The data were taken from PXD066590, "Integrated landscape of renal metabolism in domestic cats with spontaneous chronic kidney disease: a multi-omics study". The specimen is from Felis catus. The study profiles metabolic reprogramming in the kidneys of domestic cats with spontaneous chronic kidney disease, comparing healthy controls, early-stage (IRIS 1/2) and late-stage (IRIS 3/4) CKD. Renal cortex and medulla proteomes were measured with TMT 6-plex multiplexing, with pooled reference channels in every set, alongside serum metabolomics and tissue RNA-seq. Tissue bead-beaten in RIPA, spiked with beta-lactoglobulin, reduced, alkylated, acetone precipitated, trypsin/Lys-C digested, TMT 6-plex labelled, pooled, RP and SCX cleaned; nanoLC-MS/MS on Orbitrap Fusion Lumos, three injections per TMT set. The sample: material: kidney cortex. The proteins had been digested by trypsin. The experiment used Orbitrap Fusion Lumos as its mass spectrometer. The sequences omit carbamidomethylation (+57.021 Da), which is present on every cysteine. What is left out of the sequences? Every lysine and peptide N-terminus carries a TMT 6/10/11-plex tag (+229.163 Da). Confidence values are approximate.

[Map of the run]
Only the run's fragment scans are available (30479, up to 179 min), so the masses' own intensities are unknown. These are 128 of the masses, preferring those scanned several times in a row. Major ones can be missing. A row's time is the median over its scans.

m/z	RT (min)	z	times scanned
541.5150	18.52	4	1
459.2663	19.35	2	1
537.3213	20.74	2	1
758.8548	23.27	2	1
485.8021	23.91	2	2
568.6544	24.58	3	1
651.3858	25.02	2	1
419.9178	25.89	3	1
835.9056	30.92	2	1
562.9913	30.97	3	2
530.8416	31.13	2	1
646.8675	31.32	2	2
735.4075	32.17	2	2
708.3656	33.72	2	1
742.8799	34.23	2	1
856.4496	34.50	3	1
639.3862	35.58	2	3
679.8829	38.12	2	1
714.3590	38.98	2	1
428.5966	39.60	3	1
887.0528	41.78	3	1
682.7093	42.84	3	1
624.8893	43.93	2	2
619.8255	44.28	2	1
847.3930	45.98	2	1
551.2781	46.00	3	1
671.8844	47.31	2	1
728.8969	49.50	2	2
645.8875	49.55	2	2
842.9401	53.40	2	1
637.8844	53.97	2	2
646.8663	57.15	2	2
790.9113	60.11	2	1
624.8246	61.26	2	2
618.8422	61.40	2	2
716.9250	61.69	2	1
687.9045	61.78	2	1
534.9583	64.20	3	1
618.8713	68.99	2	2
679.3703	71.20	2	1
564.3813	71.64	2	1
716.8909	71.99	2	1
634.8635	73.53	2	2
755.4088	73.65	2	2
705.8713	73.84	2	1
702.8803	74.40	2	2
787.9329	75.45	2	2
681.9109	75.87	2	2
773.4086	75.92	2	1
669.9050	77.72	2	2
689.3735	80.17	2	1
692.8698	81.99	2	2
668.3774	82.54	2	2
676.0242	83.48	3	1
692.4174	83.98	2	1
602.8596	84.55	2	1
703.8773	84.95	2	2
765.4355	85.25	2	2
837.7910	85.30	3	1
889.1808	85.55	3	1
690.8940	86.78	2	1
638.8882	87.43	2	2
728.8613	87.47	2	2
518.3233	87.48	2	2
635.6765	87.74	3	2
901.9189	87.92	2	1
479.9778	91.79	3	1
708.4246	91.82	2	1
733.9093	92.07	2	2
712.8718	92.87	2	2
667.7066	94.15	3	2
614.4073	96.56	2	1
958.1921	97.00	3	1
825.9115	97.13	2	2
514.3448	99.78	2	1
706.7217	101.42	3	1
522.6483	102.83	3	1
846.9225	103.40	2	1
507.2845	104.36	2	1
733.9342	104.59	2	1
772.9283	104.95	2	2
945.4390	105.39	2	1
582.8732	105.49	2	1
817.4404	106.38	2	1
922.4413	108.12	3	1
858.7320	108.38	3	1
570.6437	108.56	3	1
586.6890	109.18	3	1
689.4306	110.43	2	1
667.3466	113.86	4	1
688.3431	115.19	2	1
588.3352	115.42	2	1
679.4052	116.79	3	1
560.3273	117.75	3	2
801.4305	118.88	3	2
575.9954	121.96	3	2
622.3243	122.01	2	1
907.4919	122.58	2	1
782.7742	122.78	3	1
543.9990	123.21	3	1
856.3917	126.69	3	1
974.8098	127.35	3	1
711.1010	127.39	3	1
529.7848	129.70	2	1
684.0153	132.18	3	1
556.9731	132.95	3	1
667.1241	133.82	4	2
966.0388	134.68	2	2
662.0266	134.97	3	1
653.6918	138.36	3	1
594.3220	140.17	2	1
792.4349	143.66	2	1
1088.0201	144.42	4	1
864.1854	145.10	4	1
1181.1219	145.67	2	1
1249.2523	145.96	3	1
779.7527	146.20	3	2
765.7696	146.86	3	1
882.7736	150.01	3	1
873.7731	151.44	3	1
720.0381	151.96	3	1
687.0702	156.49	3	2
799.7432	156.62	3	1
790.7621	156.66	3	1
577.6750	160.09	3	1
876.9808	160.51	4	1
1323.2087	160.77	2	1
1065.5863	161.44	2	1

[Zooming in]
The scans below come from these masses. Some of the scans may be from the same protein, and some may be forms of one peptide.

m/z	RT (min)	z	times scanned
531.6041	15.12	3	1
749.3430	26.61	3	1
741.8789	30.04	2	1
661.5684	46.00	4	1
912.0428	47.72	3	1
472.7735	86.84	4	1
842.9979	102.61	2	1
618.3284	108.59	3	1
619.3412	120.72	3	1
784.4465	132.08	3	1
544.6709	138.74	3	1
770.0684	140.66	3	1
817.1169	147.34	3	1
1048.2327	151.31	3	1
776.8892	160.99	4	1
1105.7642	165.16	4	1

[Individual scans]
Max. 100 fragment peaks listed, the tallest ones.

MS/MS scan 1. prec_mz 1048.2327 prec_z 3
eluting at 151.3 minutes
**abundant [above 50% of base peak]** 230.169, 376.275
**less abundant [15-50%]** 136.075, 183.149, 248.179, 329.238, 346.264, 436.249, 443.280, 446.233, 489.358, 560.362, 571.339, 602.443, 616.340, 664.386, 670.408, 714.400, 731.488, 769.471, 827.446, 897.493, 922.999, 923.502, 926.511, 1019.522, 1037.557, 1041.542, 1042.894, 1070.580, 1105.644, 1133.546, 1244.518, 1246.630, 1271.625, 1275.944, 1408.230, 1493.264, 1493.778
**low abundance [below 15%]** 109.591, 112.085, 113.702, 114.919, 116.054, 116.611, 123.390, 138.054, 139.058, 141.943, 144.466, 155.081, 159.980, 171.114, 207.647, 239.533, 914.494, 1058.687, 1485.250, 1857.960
Sequence: VNQVVWDLDRPLEEDCTLELLK
Match probability: 0.99
Not ruled out: none close
Matched peaks:
y1 +K: 376.275
y2 +L: 489.358
y3 +L: 602.443
y4 +E: 731.488
y7 +CTL: 1105.644
y13++: 922.999
b1 +V: 329.238
b2 +N: 443.280
b3 +Q: 571.339
b4 +V: 670.408
b5 +V: 769.471
b7 +WD: 1070.580
b13++: 897.493
b15++ +ED: 1019.522
y13-NH3++: 914.494
imm(R-NH3): 112.085
cleaved tag: 230.169
y13++ M+1: 923.502
Probable co-eluting peptide: SALYYVDLTGGQCELLSDDSLAVSSPR/3 at m/z 1049.19, with y4 446.233, y6 616.340, b4 664.386, b5 827.446, b6 926.511, b7 1041.542, y11 1133.546, y12 1246.630

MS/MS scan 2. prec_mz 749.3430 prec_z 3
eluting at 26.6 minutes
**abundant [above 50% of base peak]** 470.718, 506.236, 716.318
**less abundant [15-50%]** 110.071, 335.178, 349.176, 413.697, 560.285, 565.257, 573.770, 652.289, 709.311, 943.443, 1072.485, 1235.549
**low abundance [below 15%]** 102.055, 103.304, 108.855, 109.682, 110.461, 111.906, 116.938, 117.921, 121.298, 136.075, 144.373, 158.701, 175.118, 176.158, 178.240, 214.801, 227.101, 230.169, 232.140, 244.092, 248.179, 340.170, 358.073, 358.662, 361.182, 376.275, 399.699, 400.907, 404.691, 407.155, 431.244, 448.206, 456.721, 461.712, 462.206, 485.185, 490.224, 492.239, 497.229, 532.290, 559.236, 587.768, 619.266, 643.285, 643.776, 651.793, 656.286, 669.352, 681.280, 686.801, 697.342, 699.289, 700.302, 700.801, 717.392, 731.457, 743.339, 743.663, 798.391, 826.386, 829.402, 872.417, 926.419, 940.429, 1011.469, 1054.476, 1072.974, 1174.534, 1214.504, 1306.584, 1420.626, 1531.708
Sequence: SNEHENAYENIPEEEGR
Match probability: 0.99
Not ruled out: none close
Matched peaks:
y1 +R: 175.118
y2 +G: 232.140
y3 +E: 361.182
y4 +E: 490.224
y5 +E: 619.266
y6 +P: 716.318
y6++: 358.662
y7 +I: 829.402
y8 +N: 943.443
y9 +E: 1072.485
y10 +Y: 1235.549
y11 +A: 1306.584
y12 +N: 1420.626
b2 +SN: 431.244
b3 +E: 560.285
b4 +H: 697.342
b4++: 349.176
b5 +E: 826.386
b5++: 413.697
b6 +N: 940.429
b6++: 470.718
b7 +A: 1011.469
b7++: 506.236
b8 +Y: 1174.534
b8++: 587.768
b9++ +E: 652.289
b10++ +N: 709.311
y6-NH3: 699.289
y8-NH3: 926.419
y9-H2O: 1054.476
b4-H2O++: 340.170
b5-H2O++: 404.691
b6-H2O++: 461.712
b6-NH3++: 462.206
b7-H2O++: 497.229
b9-H2O++: 643.285
b9-NH3++: 643.776
b10-H2O++: 700.302
b10-NH3++: 700.801
a3: 532.290
a4: 669.352
a5: 798.391
precursor-H2O+++: 743.339
precursor-NH3+++: 743.663
internal-PE: 227.101
internal-NE: 244.092
internal-YEN: 407.155
internal-PEEE: 485.185
imm(E): 102.055
imm(H): 110.071
imm(Y): 136.075
cleaved tag: 230.169

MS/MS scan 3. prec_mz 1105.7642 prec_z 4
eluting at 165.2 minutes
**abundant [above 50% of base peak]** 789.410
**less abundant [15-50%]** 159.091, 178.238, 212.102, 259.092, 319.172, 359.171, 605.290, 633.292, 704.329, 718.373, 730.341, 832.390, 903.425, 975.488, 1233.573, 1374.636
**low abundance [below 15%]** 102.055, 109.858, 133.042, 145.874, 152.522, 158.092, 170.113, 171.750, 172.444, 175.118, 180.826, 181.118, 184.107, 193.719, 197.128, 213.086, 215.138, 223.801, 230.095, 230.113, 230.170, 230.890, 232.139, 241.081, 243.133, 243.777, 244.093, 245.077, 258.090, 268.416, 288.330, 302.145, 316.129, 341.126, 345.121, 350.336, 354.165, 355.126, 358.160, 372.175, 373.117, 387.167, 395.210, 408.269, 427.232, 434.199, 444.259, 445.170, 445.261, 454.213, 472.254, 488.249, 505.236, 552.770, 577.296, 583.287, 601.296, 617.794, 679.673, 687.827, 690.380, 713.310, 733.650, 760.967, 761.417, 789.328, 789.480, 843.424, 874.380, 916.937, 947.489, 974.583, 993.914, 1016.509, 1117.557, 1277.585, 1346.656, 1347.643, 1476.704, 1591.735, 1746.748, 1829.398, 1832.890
Sequence: SQCLAWEELEDQLPNFLEELPDCPCTLAQAQADSGR
Match probability: 0.99
Not ruled out: none close
Matched peaks:
y1 +R: 175.118
y2 +G: 232.139
y3 +S: 319.172
y4 +D: 434.199
y5 +A: 505.236
y6 +Q: 633.292
y7 +A: 704.329
y8 +Q: 832.390
y9 +A: 903.425
y10 +L: 1016.509
y11 +T: 1117.557
y12 +C: 1277.585
y13 +P: 1374.636
y13++: 687.827
y16 +PDC: 1746.748
b2 +SQ: 445.261
b3 +C: 605.290
b4 +L: 718.373
b5 +A: 789.410
b6 +W: 975.488
b8 +EE: 1233.573
b9 +L: 1346.656
y1-NH3: 158.092
y3-NH3: 302.145
a3: 577.296
a4: 690.380
a5: 761.417
a6: 947.489
internal-PN-CO: 184.107
internal-TL-H2O: 197.128
internal-PN: 212.102
internal-PD: 213.086
internal-TL: 215.138
internal-CP-CO: 230.095
internal-EE-H2O: 241.081
internal-EL: 243.133
internal-DQ: 244.093
internal-ED: 245.077
internal-CP: 258.090
internal-EE: 259.092
internal-WE: 316.129
internal-EEL-H2O: 354.165
internal-LED: 358.160
internal-PNF: 359.171
internal-EEL: 372.175
internal-PDC: 373.117
internal-AWE: 387.167
internal-WEE: 445.170
internal-LPNF: 472.254
internal-PNFLE: 601.296
internal-PNFLEE: 730.341
imm(E): 102.055
imm(C(cam)): 133.042
imm(W): 159.091
cleaved tag: 230.170

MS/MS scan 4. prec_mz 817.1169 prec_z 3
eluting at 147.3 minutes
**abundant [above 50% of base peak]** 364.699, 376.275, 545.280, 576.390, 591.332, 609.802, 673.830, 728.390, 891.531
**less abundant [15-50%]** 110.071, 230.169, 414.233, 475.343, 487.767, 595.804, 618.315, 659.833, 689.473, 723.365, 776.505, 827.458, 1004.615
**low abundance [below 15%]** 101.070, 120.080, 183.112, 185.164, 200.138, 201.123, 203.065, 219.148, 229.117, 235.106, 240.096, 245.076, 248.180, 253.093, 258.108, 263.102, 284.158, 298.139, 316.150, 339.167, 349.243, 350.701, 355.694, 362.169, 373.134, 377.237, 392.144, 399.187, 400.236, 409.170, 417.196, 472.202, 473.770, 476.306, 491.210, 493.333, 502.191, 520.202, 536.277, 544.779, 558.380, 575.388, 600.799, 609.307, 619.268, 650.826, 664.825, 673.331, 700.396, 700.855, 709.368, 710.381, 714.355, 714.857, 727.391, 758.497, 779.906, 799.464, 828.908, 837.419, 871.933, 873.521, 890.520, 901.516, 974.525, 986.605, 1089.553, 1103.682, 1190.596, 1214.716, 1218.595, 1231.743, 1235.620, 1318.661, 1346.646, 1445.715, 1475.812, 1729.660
Sequence: FVDHVFDEQVIDSLTVK
Match probability: 0.99
Not ruled out: none close
Matched peaks:
y1 +K: 376.275
y2 +V: 475.343
y3 +T: 576.390
y4 +L: 689.473
y5 +S: 776.505
y6 +D: 891.531
y7 +I: 1004.615
y8 +V: 1103.682
y9 +Q: 1231.743
y11 +DE: 1475.812
b1 +F: 377.237
b2 +V: 476.306
b3 +D: 591.332
b4 +H: 728.390
b4++: 364.699
b5 +V: 827.458
b5++: 414.233
b6 +F: 974.525
b6++: 487.767
b7 +D: 1089.553
b7++: 545.280
b8 +E: 1218.595
b8++: 609.802
b9 +Q: 1346.646
b9++: 673.830
b10 +V: 1445.715
b10++: 723.365
b11++ +I: 779.906
b12++ +D: 837.419
y3-H2O: 558.380
y5-H2O: 758.497
y6-H2O: 873.521
y7-H2O: 986.605
y9-NH3: 1214.716
b4-H2O: 710.381
b4-H2O++: 355.694
b7-H2O++: 536.277
b8-H2O++: 600.799
b9-H2O++: 664.825
b10-H2O++: 714.355
b10-NH3++: 714.857
b12-NH3++: 828.908
b13-H2O++: 871.933
a1: 349.243
a4: 700.396
a5: 799.464
a8: 1190.596
a9: 1318.661
internal-SL-H2O: 183.112
internal-SL: 201.123
internal-DS: 203.065
internal-ID: 229.117
internal-FD-CO: 235.106
internal-EQ-H2O: 240.096
internal-DE: 245.076
internal-DH: 253.093
internal-EQ: 258.108
internal-FD: 263.102
internal-IDS-H2O: 298.139
internal-IDS: 316.150
internal-VFD: 362.169
internal-DEQ: 373.134
internal-FDE: 392.144
internal-DSLT: 417.196
internal-DEQV: 472.202
internal-VFDE: 491.210
internal-FDEQ: 520.202
imm(Q): 101.070
imm(H): 110.071
imm(F): 120.080
cleaved tag: 230.169

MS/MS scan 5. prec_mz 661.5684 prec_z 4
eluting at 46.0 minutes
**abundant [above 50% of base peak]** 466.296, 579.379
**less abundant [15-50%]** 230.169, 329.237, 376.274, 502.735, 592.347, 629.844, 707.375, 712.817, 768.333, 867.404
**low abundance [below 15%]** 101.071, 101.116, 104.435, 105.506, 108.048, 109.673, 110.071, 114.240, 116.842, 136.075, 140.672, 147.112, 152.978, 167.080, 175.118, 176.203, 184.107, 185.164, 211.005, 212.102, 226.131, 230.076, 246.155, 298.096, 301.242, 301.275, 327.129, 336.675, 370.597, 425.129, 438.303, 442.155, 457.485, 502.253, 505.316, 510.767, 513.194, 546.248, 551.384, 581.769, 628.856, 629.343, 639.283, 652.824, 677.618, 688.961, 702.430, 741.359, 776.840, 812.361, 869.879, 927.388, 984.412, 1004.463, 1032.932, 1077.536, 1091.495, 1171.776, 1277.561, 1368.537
Sequence: VHIPNDDAQFDASHCDSEK
Match probability: 0.99
Not ruled out: none close
Matched peaks:
y1 +K: 376.274
y2 +E: 505.316
y3 +S: 592.347
y4 +D: 707.375
y5 +C: 867.404
y6 +H: 1004.463
y6++: 502.735
y7 +S: 1091.495
y7++: 546.248
y8++ +A: 581.769
y9 +D: 1277.561
y9++: 639.283
y10++ +F: 712.817
y11++ +Q: 776.840
y12++ +A: 812.361
y13++ +D: 869.879
y14++ +D: 927.388
y15++ +N: 984.412
y16++ +P: 1032.932
y16+++: 688.961
b1 +V: 329.237
b2 +H: 466.296
b3 +I: 579.379
b7++: 510.767
b11++: 741.359
y11-NH3++: 768.333
b7-NH3++: 502.253
a1: 301.242
a2: 438.303
a3: 551.384
internal-PN-CO: 184.107
internal-PN: 212.102
internal-ND: 230.076
internal-HC: 298.096
internal-PND: 327.129
internal-PNDD: 442.155
internal-PNDDA: 513.194
imm(Q): 101.071
imm(H): 110.071
cleaved tag: 230.169

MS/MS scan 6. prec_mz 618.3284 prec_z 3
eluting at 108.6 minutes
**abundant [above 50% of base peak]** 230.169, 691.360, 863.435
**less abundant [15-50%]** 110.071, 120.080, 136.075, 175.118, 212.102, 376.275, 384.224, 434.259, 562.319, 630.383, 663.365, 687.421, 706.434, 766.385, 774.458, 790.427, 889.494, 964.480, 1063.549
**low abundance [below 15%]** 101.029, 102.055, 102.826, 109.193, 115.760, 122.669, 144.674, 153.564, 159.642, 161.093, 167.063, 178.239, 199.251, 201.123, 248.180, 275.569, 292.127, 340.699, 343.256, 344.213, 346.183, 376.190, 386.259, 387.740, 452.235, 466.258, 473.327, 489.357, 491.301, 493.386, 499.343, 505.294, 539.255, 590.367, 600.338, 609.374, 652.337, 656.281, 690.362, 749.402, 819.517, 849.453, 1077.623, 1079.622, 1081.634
Sequence: GFQEVVTPNIYNSR
Match probability: 0.99
Not ruled out: none close
Matched peaks:
y1 +R: 175.118
y3 +NS: 376.190
y4 +Y: 539.255
y5 +I: 652.337
y6 +N: 766.385
y7 +P: 863.435
y8 +T: 964.480
y9 +V: 1063.549
b2 +GF: 434.259
b3 +Q: 562.319
b4 +E: 691.360
b5 +V: 790.427
b6 +V: 889.494
a4: 663.365
imm(E): 102.055
imm(F): 120.080
imm(Y): 136.075
cleaved tag: 230.169

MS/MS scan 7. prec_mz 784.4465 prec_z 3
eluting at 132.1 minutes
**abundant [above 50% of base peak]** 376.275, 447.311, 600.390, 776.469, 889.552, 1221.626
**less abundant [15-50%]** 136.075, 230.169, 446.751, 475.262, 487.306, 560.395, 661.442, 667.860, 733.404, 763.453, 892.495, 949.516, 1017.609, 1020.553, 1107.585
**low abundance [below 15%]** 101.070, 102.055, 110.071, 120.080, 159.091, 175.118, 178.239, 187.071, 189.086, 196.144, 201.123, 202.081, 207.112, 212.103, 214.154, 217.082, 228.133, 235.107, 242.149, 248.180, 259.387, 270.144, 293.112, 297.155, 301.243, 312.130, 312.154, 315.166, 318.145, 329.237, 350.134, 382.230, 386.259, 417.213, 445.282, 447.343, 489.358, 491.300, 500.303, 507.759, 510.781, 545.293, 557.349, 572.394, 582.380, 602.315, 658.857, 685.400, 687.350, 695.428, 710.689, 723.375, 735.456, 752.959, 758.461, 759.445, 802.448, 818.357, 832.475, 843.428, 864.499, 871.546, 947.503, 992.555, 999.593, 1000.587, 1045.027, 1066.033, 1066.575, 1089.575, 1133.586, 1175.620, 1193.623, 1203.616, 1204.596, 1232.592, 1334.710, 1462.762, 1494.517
Sequence: VGTIYEGASNIQLN(+0.98)TIAK
Match probability: 0.99
Not ruled out: none close
Matched peaks:
y1 +K: 376.275
y2 +A: 447.311
y3 +I: 560.395
y4 +T: 661.442
y5 +N(+0.98): 776.469
y6 +L: 889.552
y6++: 445.282
y7 +Q: 1017.609
b1 +V: 329.237
b2 +G: 386.259
b3 +T: 487.306
b4 +I: 600.390
b5 +Y: 763.453
b6 +E: 892.495
b7 +G: 949.516
b8 +A: 1020.553
b9 +S: 1107.585
b10 +N: 1221.626
b11 +I: 1334.710
b12 +Q: 1462.762
y5-H2O: 758.461
y5-NH3: 759.445
y6-H2O: 871.546
y7-H2O: 999.593
y7-NH3: 1000.587
y7-H2O++: 500.303
b4-H2O: 582.380
b9-H2O: 1089.575
b10-H2O: 1203.616
b10-NH3: 1204.596
a1: 301.243
a4: 572.394
a5: 735.456
a6: 864.499
a8: 992.555
internal-EG: 187.071
internal-N(+0.98)T-CO: 189.086
internal-SN: 202.081
internal-IQ-CO: 214.154
internal-N(+0.98)T: 217.082
internal-NI: 228.133
internal-IQ: 242.149
internal-YE: 293.112
internal-SNI-H2O: 297.155
internal-SNI: 315.166
internal-YEG: 350.134
imm(Q): 101.070
imm(E): 102.055
imm(Y): 136.075
cleaved tag: 230.169

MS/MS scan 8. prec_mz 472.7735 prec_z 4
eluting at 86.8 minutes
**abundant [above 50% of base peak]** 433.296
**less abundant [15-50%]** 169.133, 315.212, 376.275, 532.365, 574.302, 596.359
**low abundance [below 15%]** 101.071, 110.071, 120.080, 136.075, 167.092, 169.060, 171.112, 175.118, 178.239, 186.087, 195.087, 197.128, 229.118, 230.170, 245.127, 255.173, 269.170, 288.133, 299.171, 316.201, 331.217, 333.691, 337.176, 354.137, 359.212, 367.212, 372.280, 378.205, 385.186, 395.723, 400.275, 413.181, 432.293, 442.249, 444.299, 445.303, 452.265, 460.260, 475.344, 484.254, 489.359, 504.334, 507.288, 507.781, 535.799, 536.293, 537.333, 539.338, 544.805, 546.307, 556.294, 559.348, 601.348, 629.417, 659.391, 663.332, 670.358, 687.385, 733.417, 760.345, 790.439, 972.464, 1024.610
Sequence: ETNILGQIGHGYK
Match probability: 0.99
Not ruled out: none close
Matched peaks:
y1 +K: 376.275
y2 +Y: 539.338
y3 +G: 596.359
y4 +H: 733.417
y4++: 367.212
y5 +G: 790.439
y5++: 395.723
y6++ +I: 452.265
y8++ +GQ: 544.805
y9++ +L: 601.348
b1 +E: 359.212
b2 +T: 460.260
b3 +N: 574.302
b4 +I: 687.385
y7-NH3++: 507.781
y8-NH3++: 536.293
b2-H2O: 442.249
b3-H2O: 556.294
b4-NH3: 670.358
a1: 331.217
a3: 546.307
a4: 659.391
internal-LGQ: 299.171
imm(Q): 101.071
imm(H): 110.071
imm(Y): 136.075
cleaved tag: 230.170

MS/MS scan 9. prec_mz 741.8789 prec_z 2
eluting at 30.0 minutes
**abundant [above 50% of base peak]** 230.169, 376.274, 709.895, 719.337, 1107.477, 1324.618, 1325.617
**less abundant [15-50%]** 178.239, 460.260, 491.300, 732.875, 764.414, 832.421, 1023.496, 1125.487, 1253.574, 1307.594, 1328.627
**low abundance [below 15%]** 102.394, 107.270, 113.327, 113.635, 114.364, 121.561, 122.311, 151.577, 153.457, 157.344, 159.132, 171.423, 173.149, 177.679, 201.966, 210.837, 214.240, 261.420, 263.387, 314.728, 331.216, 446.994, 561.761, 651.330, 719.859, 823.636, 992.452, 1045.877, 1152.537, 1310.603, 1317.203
Sequence: TEGSDLCDK
Match probability: 0.99
Not ruled out: none close
Matched peaks:
y1 +K: 376.274
y2 +D: 491.300
y3 +C: 651.330
y4 +L: 764.414
y7 +GSD: 1023.496
y8 +E: 1152.537
b1 +T: 331.216
b2 +E: 460.260
b5 +GSD: 719.337
b6 +L: 832.421
b7 +C: 992.452
b8 +D: 1107.477
precursor-H2O++: 732.875
cleaved tag: 230.169

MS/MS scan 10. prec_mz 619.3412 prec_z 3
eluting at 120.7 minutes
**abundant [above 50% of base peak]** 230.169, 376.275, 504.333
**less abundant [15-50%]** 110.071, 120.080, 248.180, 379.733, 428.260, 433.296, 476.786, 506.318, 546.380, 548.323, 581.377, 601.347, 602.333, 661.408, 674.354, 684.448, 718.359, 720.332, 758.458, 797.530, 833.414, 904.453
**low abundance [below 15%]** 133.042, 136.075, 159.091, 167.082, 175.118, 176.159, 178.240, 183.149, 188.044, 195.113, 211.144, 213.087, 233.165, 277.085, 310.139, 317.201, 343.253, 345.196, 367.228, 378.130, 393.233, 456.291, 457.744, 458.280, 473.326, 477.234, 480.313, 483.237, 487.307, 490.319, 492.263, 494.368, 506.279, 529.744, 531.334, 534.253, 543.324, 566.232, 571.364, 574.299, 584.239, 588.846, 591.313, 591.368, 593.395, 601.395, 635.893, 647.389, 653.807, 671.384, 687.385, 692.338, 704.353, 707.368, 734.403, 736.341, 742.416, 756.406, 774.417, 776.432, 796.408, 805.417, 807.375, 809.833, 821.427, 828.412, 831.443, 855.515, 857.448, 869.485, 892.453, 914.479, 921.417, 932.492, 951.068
Sequence: SCGWLAPPPN(+0.98)GLK
Match probability: 0.99
Not ruled out: none close
Matched peaks:
y1 +K: 376.275
y3 +GL: 546.380
y4 +N(+0.98): 661.408
y5 +P: 758.458
y5++: 379.733
y6 +P: 855.515
y6++: 428.260
y7++ +P: 476.786
b1 +S: 317.201
b2 +C: 477.234
b3 +G: 534.253
b4 +W: 720.332
b5 +L: 833.414
b6 +A: 904.453
a4: 692.338
a5: 805.417
internal-PPN(+0.98): 310.139
imm(C(cam)): 133.042
imm(W): 159.091
cleaved tag: 230.169

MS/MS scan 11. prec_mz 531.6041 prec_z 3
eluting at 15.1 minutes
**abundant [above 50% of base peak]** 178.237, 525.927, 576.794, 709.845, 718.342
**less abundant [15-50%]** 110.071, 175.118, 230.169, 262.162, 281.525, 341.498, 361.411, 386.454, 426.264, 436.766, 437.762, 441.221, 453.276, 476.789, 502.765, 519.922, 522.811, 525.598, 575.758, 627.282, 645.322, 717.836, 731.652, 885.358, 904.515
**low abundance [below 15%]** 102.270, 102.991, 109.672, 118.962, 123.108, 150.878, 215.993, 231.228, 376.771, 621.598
Sequence: GRPPAEEGEHER
Match probability: 0.95
Not ruled out: none close
Matched peaks:
y1 +R: 175.118
y3 +HE: 441.221
y5 +GE: 627.282
y7 +EE: 885.358
y10++ +PPA: 575.758
b9++: 576.794
b10++ +H: 645.322
b11++ +E: 709.845
b2-NH3: 426.264
b3-NH3++: 262.162
precursor-H2O+++: 525.598
precursor-NH3+++: 525.927
imm(H): 110.071
cleaved tag: 230.169

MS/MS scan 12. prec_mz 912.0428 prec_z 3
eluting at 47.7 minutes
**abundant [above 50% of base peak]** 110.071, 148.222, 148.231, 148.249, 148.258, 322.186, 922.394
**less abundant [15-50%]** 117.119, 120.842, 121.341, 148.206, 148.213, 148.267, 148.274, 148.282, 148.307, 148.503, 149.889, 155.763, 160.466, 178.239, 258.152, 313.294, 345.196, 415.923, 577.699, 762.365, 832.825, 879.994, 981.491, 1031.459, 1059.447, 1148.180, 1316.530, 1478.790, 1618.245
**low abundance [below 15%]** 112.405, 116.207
Sequence: DGLCSCHPTCSGLNTCCSDFR at M+1
Match probability: 0.90
Not ruled out: none close
Matched peaks:
y2 +FR: 322.186
y11: 1316.530
b1 +D: 345.196
b5: 762.365
b6 +C: 922.394
b7 +H: 1059.447
a7: 1031.459
imm(H): 110.071

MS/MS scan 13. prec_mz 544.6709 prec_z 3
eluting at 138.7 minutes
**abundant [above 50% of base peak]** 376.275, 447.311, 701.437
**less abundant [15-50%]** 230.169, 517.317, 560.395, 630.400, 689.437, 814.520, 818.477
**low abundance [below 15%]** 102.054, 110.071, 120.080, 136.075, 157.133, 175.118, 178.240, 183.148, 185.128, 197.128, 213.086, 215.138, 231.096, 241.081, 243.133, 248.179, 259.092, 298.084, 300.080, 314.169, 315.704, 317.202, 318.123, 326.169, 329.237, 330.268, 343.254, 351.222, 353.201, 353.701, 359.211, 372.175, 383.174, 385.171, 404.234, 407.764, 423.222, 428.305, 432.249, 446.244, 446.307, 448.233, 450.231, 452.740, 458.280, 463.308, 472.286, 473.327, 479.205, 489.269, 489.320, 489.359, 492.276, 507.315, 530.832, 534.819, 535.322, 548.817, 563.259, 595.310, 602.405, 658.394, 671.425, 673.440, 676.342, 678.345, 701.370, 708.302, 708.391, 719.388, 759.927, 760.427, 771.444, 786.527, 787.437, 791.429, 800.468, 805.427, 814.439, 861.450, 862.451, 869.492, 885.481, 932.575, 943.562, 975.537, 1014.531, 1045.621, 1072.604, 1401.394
Sequence: SSILAIEELAK
Match probability: 0.99
Not ruled out: none close
Matched peaks:
y1 +K: 376.275
y2 +A: 447.311
y3 +L: 560.395
y4 +E: 689.437
y5 +E: 818.477
b1 +S: 317.202
b2 +S: 404.234
b3 +I: 517.317
b4 +L: 630.400
b5 +A: 701.437
b6 +I: 814.520
b7 +E: 943.562
b8 +E: 1072.604
y4-H2O: 671.425
y5-H2O: 800.468
a3: 489.320
a4: 602.405
a5: 673.440
a6: 786.527
internal-LA-CO: 157.133
internal-LA: 185.128
internal-IE-CO: 215.138
internal-EE-CO: 231.096
internal-EE-H2O: 241.081
internal-IE: 243.133
internal-EE: 259.092
internal-AIE: 314.169
internal-IEE: 372.175
imm(E): 102.054
cleaved tag: 230.169

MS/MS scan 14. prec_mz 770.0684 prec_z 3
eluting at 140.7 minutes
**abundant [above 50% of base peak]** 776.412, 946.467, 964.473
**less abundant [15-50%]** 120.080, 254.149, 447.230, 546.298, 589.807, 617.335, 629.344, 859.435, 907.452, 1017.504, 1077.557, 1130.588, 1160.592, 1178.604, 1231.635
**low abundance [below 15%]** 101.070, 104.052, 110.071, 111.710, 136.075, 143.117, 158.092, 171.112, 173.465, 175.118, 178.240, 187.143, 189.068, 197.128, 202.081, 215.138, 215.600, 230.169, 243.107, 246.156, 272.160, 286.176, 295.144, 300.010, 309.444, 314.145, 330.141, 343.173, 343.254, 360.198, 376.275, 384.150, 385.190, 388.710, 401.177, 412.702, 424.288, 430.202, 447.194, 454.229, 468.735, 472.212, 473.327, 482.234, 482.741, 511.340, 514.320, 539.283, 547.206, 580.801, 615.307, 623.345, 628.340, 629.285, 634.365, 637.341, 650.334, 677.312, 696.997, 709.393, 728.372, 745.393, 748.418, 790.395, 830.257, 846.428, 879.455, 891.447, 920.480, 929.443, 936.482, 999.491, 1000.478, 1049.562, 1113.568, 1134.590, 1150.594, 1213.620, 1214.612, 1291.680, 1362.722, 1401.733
Sequence: LGNDFMGITLASNQAVSNAR
Match probability: 0.99
Not ruled out: none close
Matched peaks:
y1 +R: 175.118
y2 +A: 246.156
y3 +N: 360.198
y4 +S: 447.230
y5 +V: 546.298
y6 +A: 617.335
y7 +Q: 745.393
y8 +N: 859.435
y9 +S: 946.467
y10 +A: 1017.504
y11 +L: 1130.588
y12 +T: 1231.635
y14 +GI: 1401.733
b1 +L: 343.254
b3 +GN: 514.320
b4 +D: 629.344
b5 +F: 776.412
b6 +M: 907.452
b7 +G: 964.473
b8 +I: 1077.557
b9 +T: 1178.604
b10 +L: 1291.680
b11 +A: 1362.722
y1-NH3: 158.092
y3-NH3: 343.173
y4-NH3: 430.202
y7-NH3: 728.372
y9-NH3: 929.443
y10-H2O: 999.491
y10-NH3: 1000.478
y11-NH3: 1113.568
y12-H2O: 1213.620
y12-NH3: 1214.612
b9-H2O: 1160.592
a5: 748.418
a6: 879.455
a7: 936.482
a8: 1049.562
internal-GI-CO: 143.117
internal-GI: 171.112
internal-IT-CO: 187.143
internal-MG: 189.068
internal-IT-H2O: 197.128
internal-SN: 202.081
internal-IT: 215.138
internal-NQ: 243.107
internal-GIT-H2O: 254.149
internal-GIT: 272.160
internal-TLA: 286.176
internal-NQA: 314.145
internal-SNQ: 330.141
internal-ASNQ: 401.177
imm(Q): 101.070
imm(M): 104.052
imm(F): 120.080
cleaved tag: 230.169

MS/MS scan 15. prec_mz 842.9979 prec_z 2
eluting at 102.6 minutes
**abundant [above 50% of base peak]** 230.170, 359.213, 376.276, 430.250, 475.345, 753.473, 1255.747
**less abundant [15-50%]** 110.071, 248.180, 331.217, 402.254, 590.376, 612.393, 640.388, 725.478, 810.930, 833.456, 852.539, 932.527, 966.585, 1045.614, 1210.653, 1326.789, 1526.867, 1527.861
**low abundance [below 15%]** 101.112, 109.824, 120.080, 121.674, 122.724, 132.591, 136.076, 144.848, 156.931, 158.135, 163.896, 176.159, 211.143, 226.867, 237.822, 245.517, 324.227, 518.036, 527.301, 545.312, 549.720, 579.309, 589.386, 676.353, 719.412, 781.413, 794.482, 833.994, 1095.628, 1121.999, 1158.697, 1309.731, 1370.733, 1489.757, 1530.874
Sequence: EAPLLVNEDVK
Match probability: 0.99
Not ruled out: none close
Matched peaks:
y1 +K: 376.276
y2 +V: 475.345
y3 +D: 590.376
y4 +E: 719.412
y5 +N: 833.456
y6 +V: 932.527
y7 +L: 1045.614
y8 +L: 1158.697
y9 +P: 1255.747
y10 +A: 1326.789
b1 +E: 359.213
b2 +A: 430.250
b3 +P: 527.301
b4 +L: 640.388
b5 +L: 753.473
b6 +V: 852.539
b7 +N: 966.585
b8 +E: 1095.628
b9 +D: 1210.653
b10 +V: 1309.731
a1: 331.217
a2: 402.254
a4: 612.393
a5: 725.478
precursor-H2O++: 833.994
internal-PL: 211.143
internal-PLL: 324.227
cleaved tag: 230.170

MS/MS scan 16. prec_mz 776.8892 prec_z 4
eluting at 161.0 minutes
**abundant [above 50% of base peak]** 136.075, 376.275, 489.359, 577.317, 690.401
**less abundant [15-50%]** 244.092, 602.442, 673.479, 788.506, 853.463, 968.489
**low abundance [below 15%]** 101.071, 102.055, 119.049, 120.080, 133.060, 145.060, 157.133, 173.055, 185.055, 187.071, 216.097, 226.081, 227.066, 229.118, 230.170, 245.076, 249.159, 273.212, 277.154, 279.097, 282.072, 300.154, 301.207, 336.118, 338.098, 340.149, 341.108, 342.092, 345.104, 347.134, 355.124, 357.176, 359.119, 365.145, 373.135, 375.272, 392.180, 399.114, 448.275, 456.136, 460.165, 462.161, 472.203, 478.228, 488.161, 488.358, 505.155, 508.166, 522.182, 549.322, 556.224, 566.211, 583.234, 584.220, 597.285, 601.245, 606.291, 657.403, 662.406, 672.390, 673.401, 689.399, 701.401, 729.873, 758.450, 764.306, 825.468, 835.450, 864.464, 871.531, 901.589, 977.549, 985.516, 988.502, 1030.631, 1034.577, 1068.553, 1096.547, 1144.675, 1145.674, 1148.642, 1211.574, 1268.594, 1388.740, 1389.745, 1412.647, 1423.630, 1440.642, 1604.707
Sequence: unassigned

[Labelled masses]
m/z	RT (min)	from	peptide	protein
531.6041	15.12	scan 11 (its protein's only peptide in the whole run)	GRPPAEEGEHER	SLC35F6 (rests on one peptide)
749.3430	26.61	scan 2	SNEHENAYENIPEEEGR	PDZK1IP1
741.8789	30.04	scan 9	TEGSDLCDK	RPN1
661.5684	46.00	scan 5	VHIPNDDAQFDASHCDSEK	a variant or close relative of RBBP4
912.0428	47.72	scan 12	DGLCSCHPTCSGLNTCCSDFR at M+1	SUSD2
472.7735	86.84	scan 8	ETNILGQIGHGYK	ACADSB
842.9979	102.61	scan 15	EAPLLVNEDVK	RPN1
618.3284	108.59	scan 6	GFQEVVTPNIYNSR	TARS1
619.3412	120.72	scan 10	SCGWLAPPPN(+0.98)GLK	SUSD2
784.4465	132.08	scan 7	VGTIYEGASNIQLN(+0.98)TIAK	ACADSB
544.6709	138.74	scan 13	SSILAIEELAK	ACADSB
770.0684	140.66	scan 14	LGNDFMGITLASNQAVSNAR	CALB2
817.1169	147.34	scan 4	FVDHVFDEQVIDSLTVK	RPN1
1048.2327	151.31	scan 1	VNQVVWDLDRPLEEDCTLELLK	TARS1
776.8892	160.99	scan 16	unlabelled	-
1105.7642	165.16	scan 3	SQCLAWEELEDQLPNFLEELPDCPCTLAQAQADSGR	SUSD2

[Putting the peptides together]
- Scans 1 and 6: 2 peptides of threonine--tRNA ligase (TARS1, A0ABI7Z6J8). These scans cover residues 122-143 and 368-381 of its 723 residues.
- Scans 3, 10 and 12: 3 peptides of Sushi domain containing 2 (SUSD2, A0ABI7ZJR8). These scans cover residues 41-61, 292-327 and 725-737 of its 823 residues.
- Scans 4, 9 and 15: 3 peptides of Dolichyl-diphosphooligosaccharide--protein glycosyltransferase subunit 1 (RPN1, A0ABI7X082). These scans cover residues 27-37, 355-371 and 539-547 of its 607 residues.
- Scans 7, 8 and 13: 3 peptides of Short/branched chain specific acyl-CoA dehydrogenase, mitochondrial (ACADSB, A0ABI7X857). These scans cover residues 156-166, 308-320 and 445-462 of its 468 residues.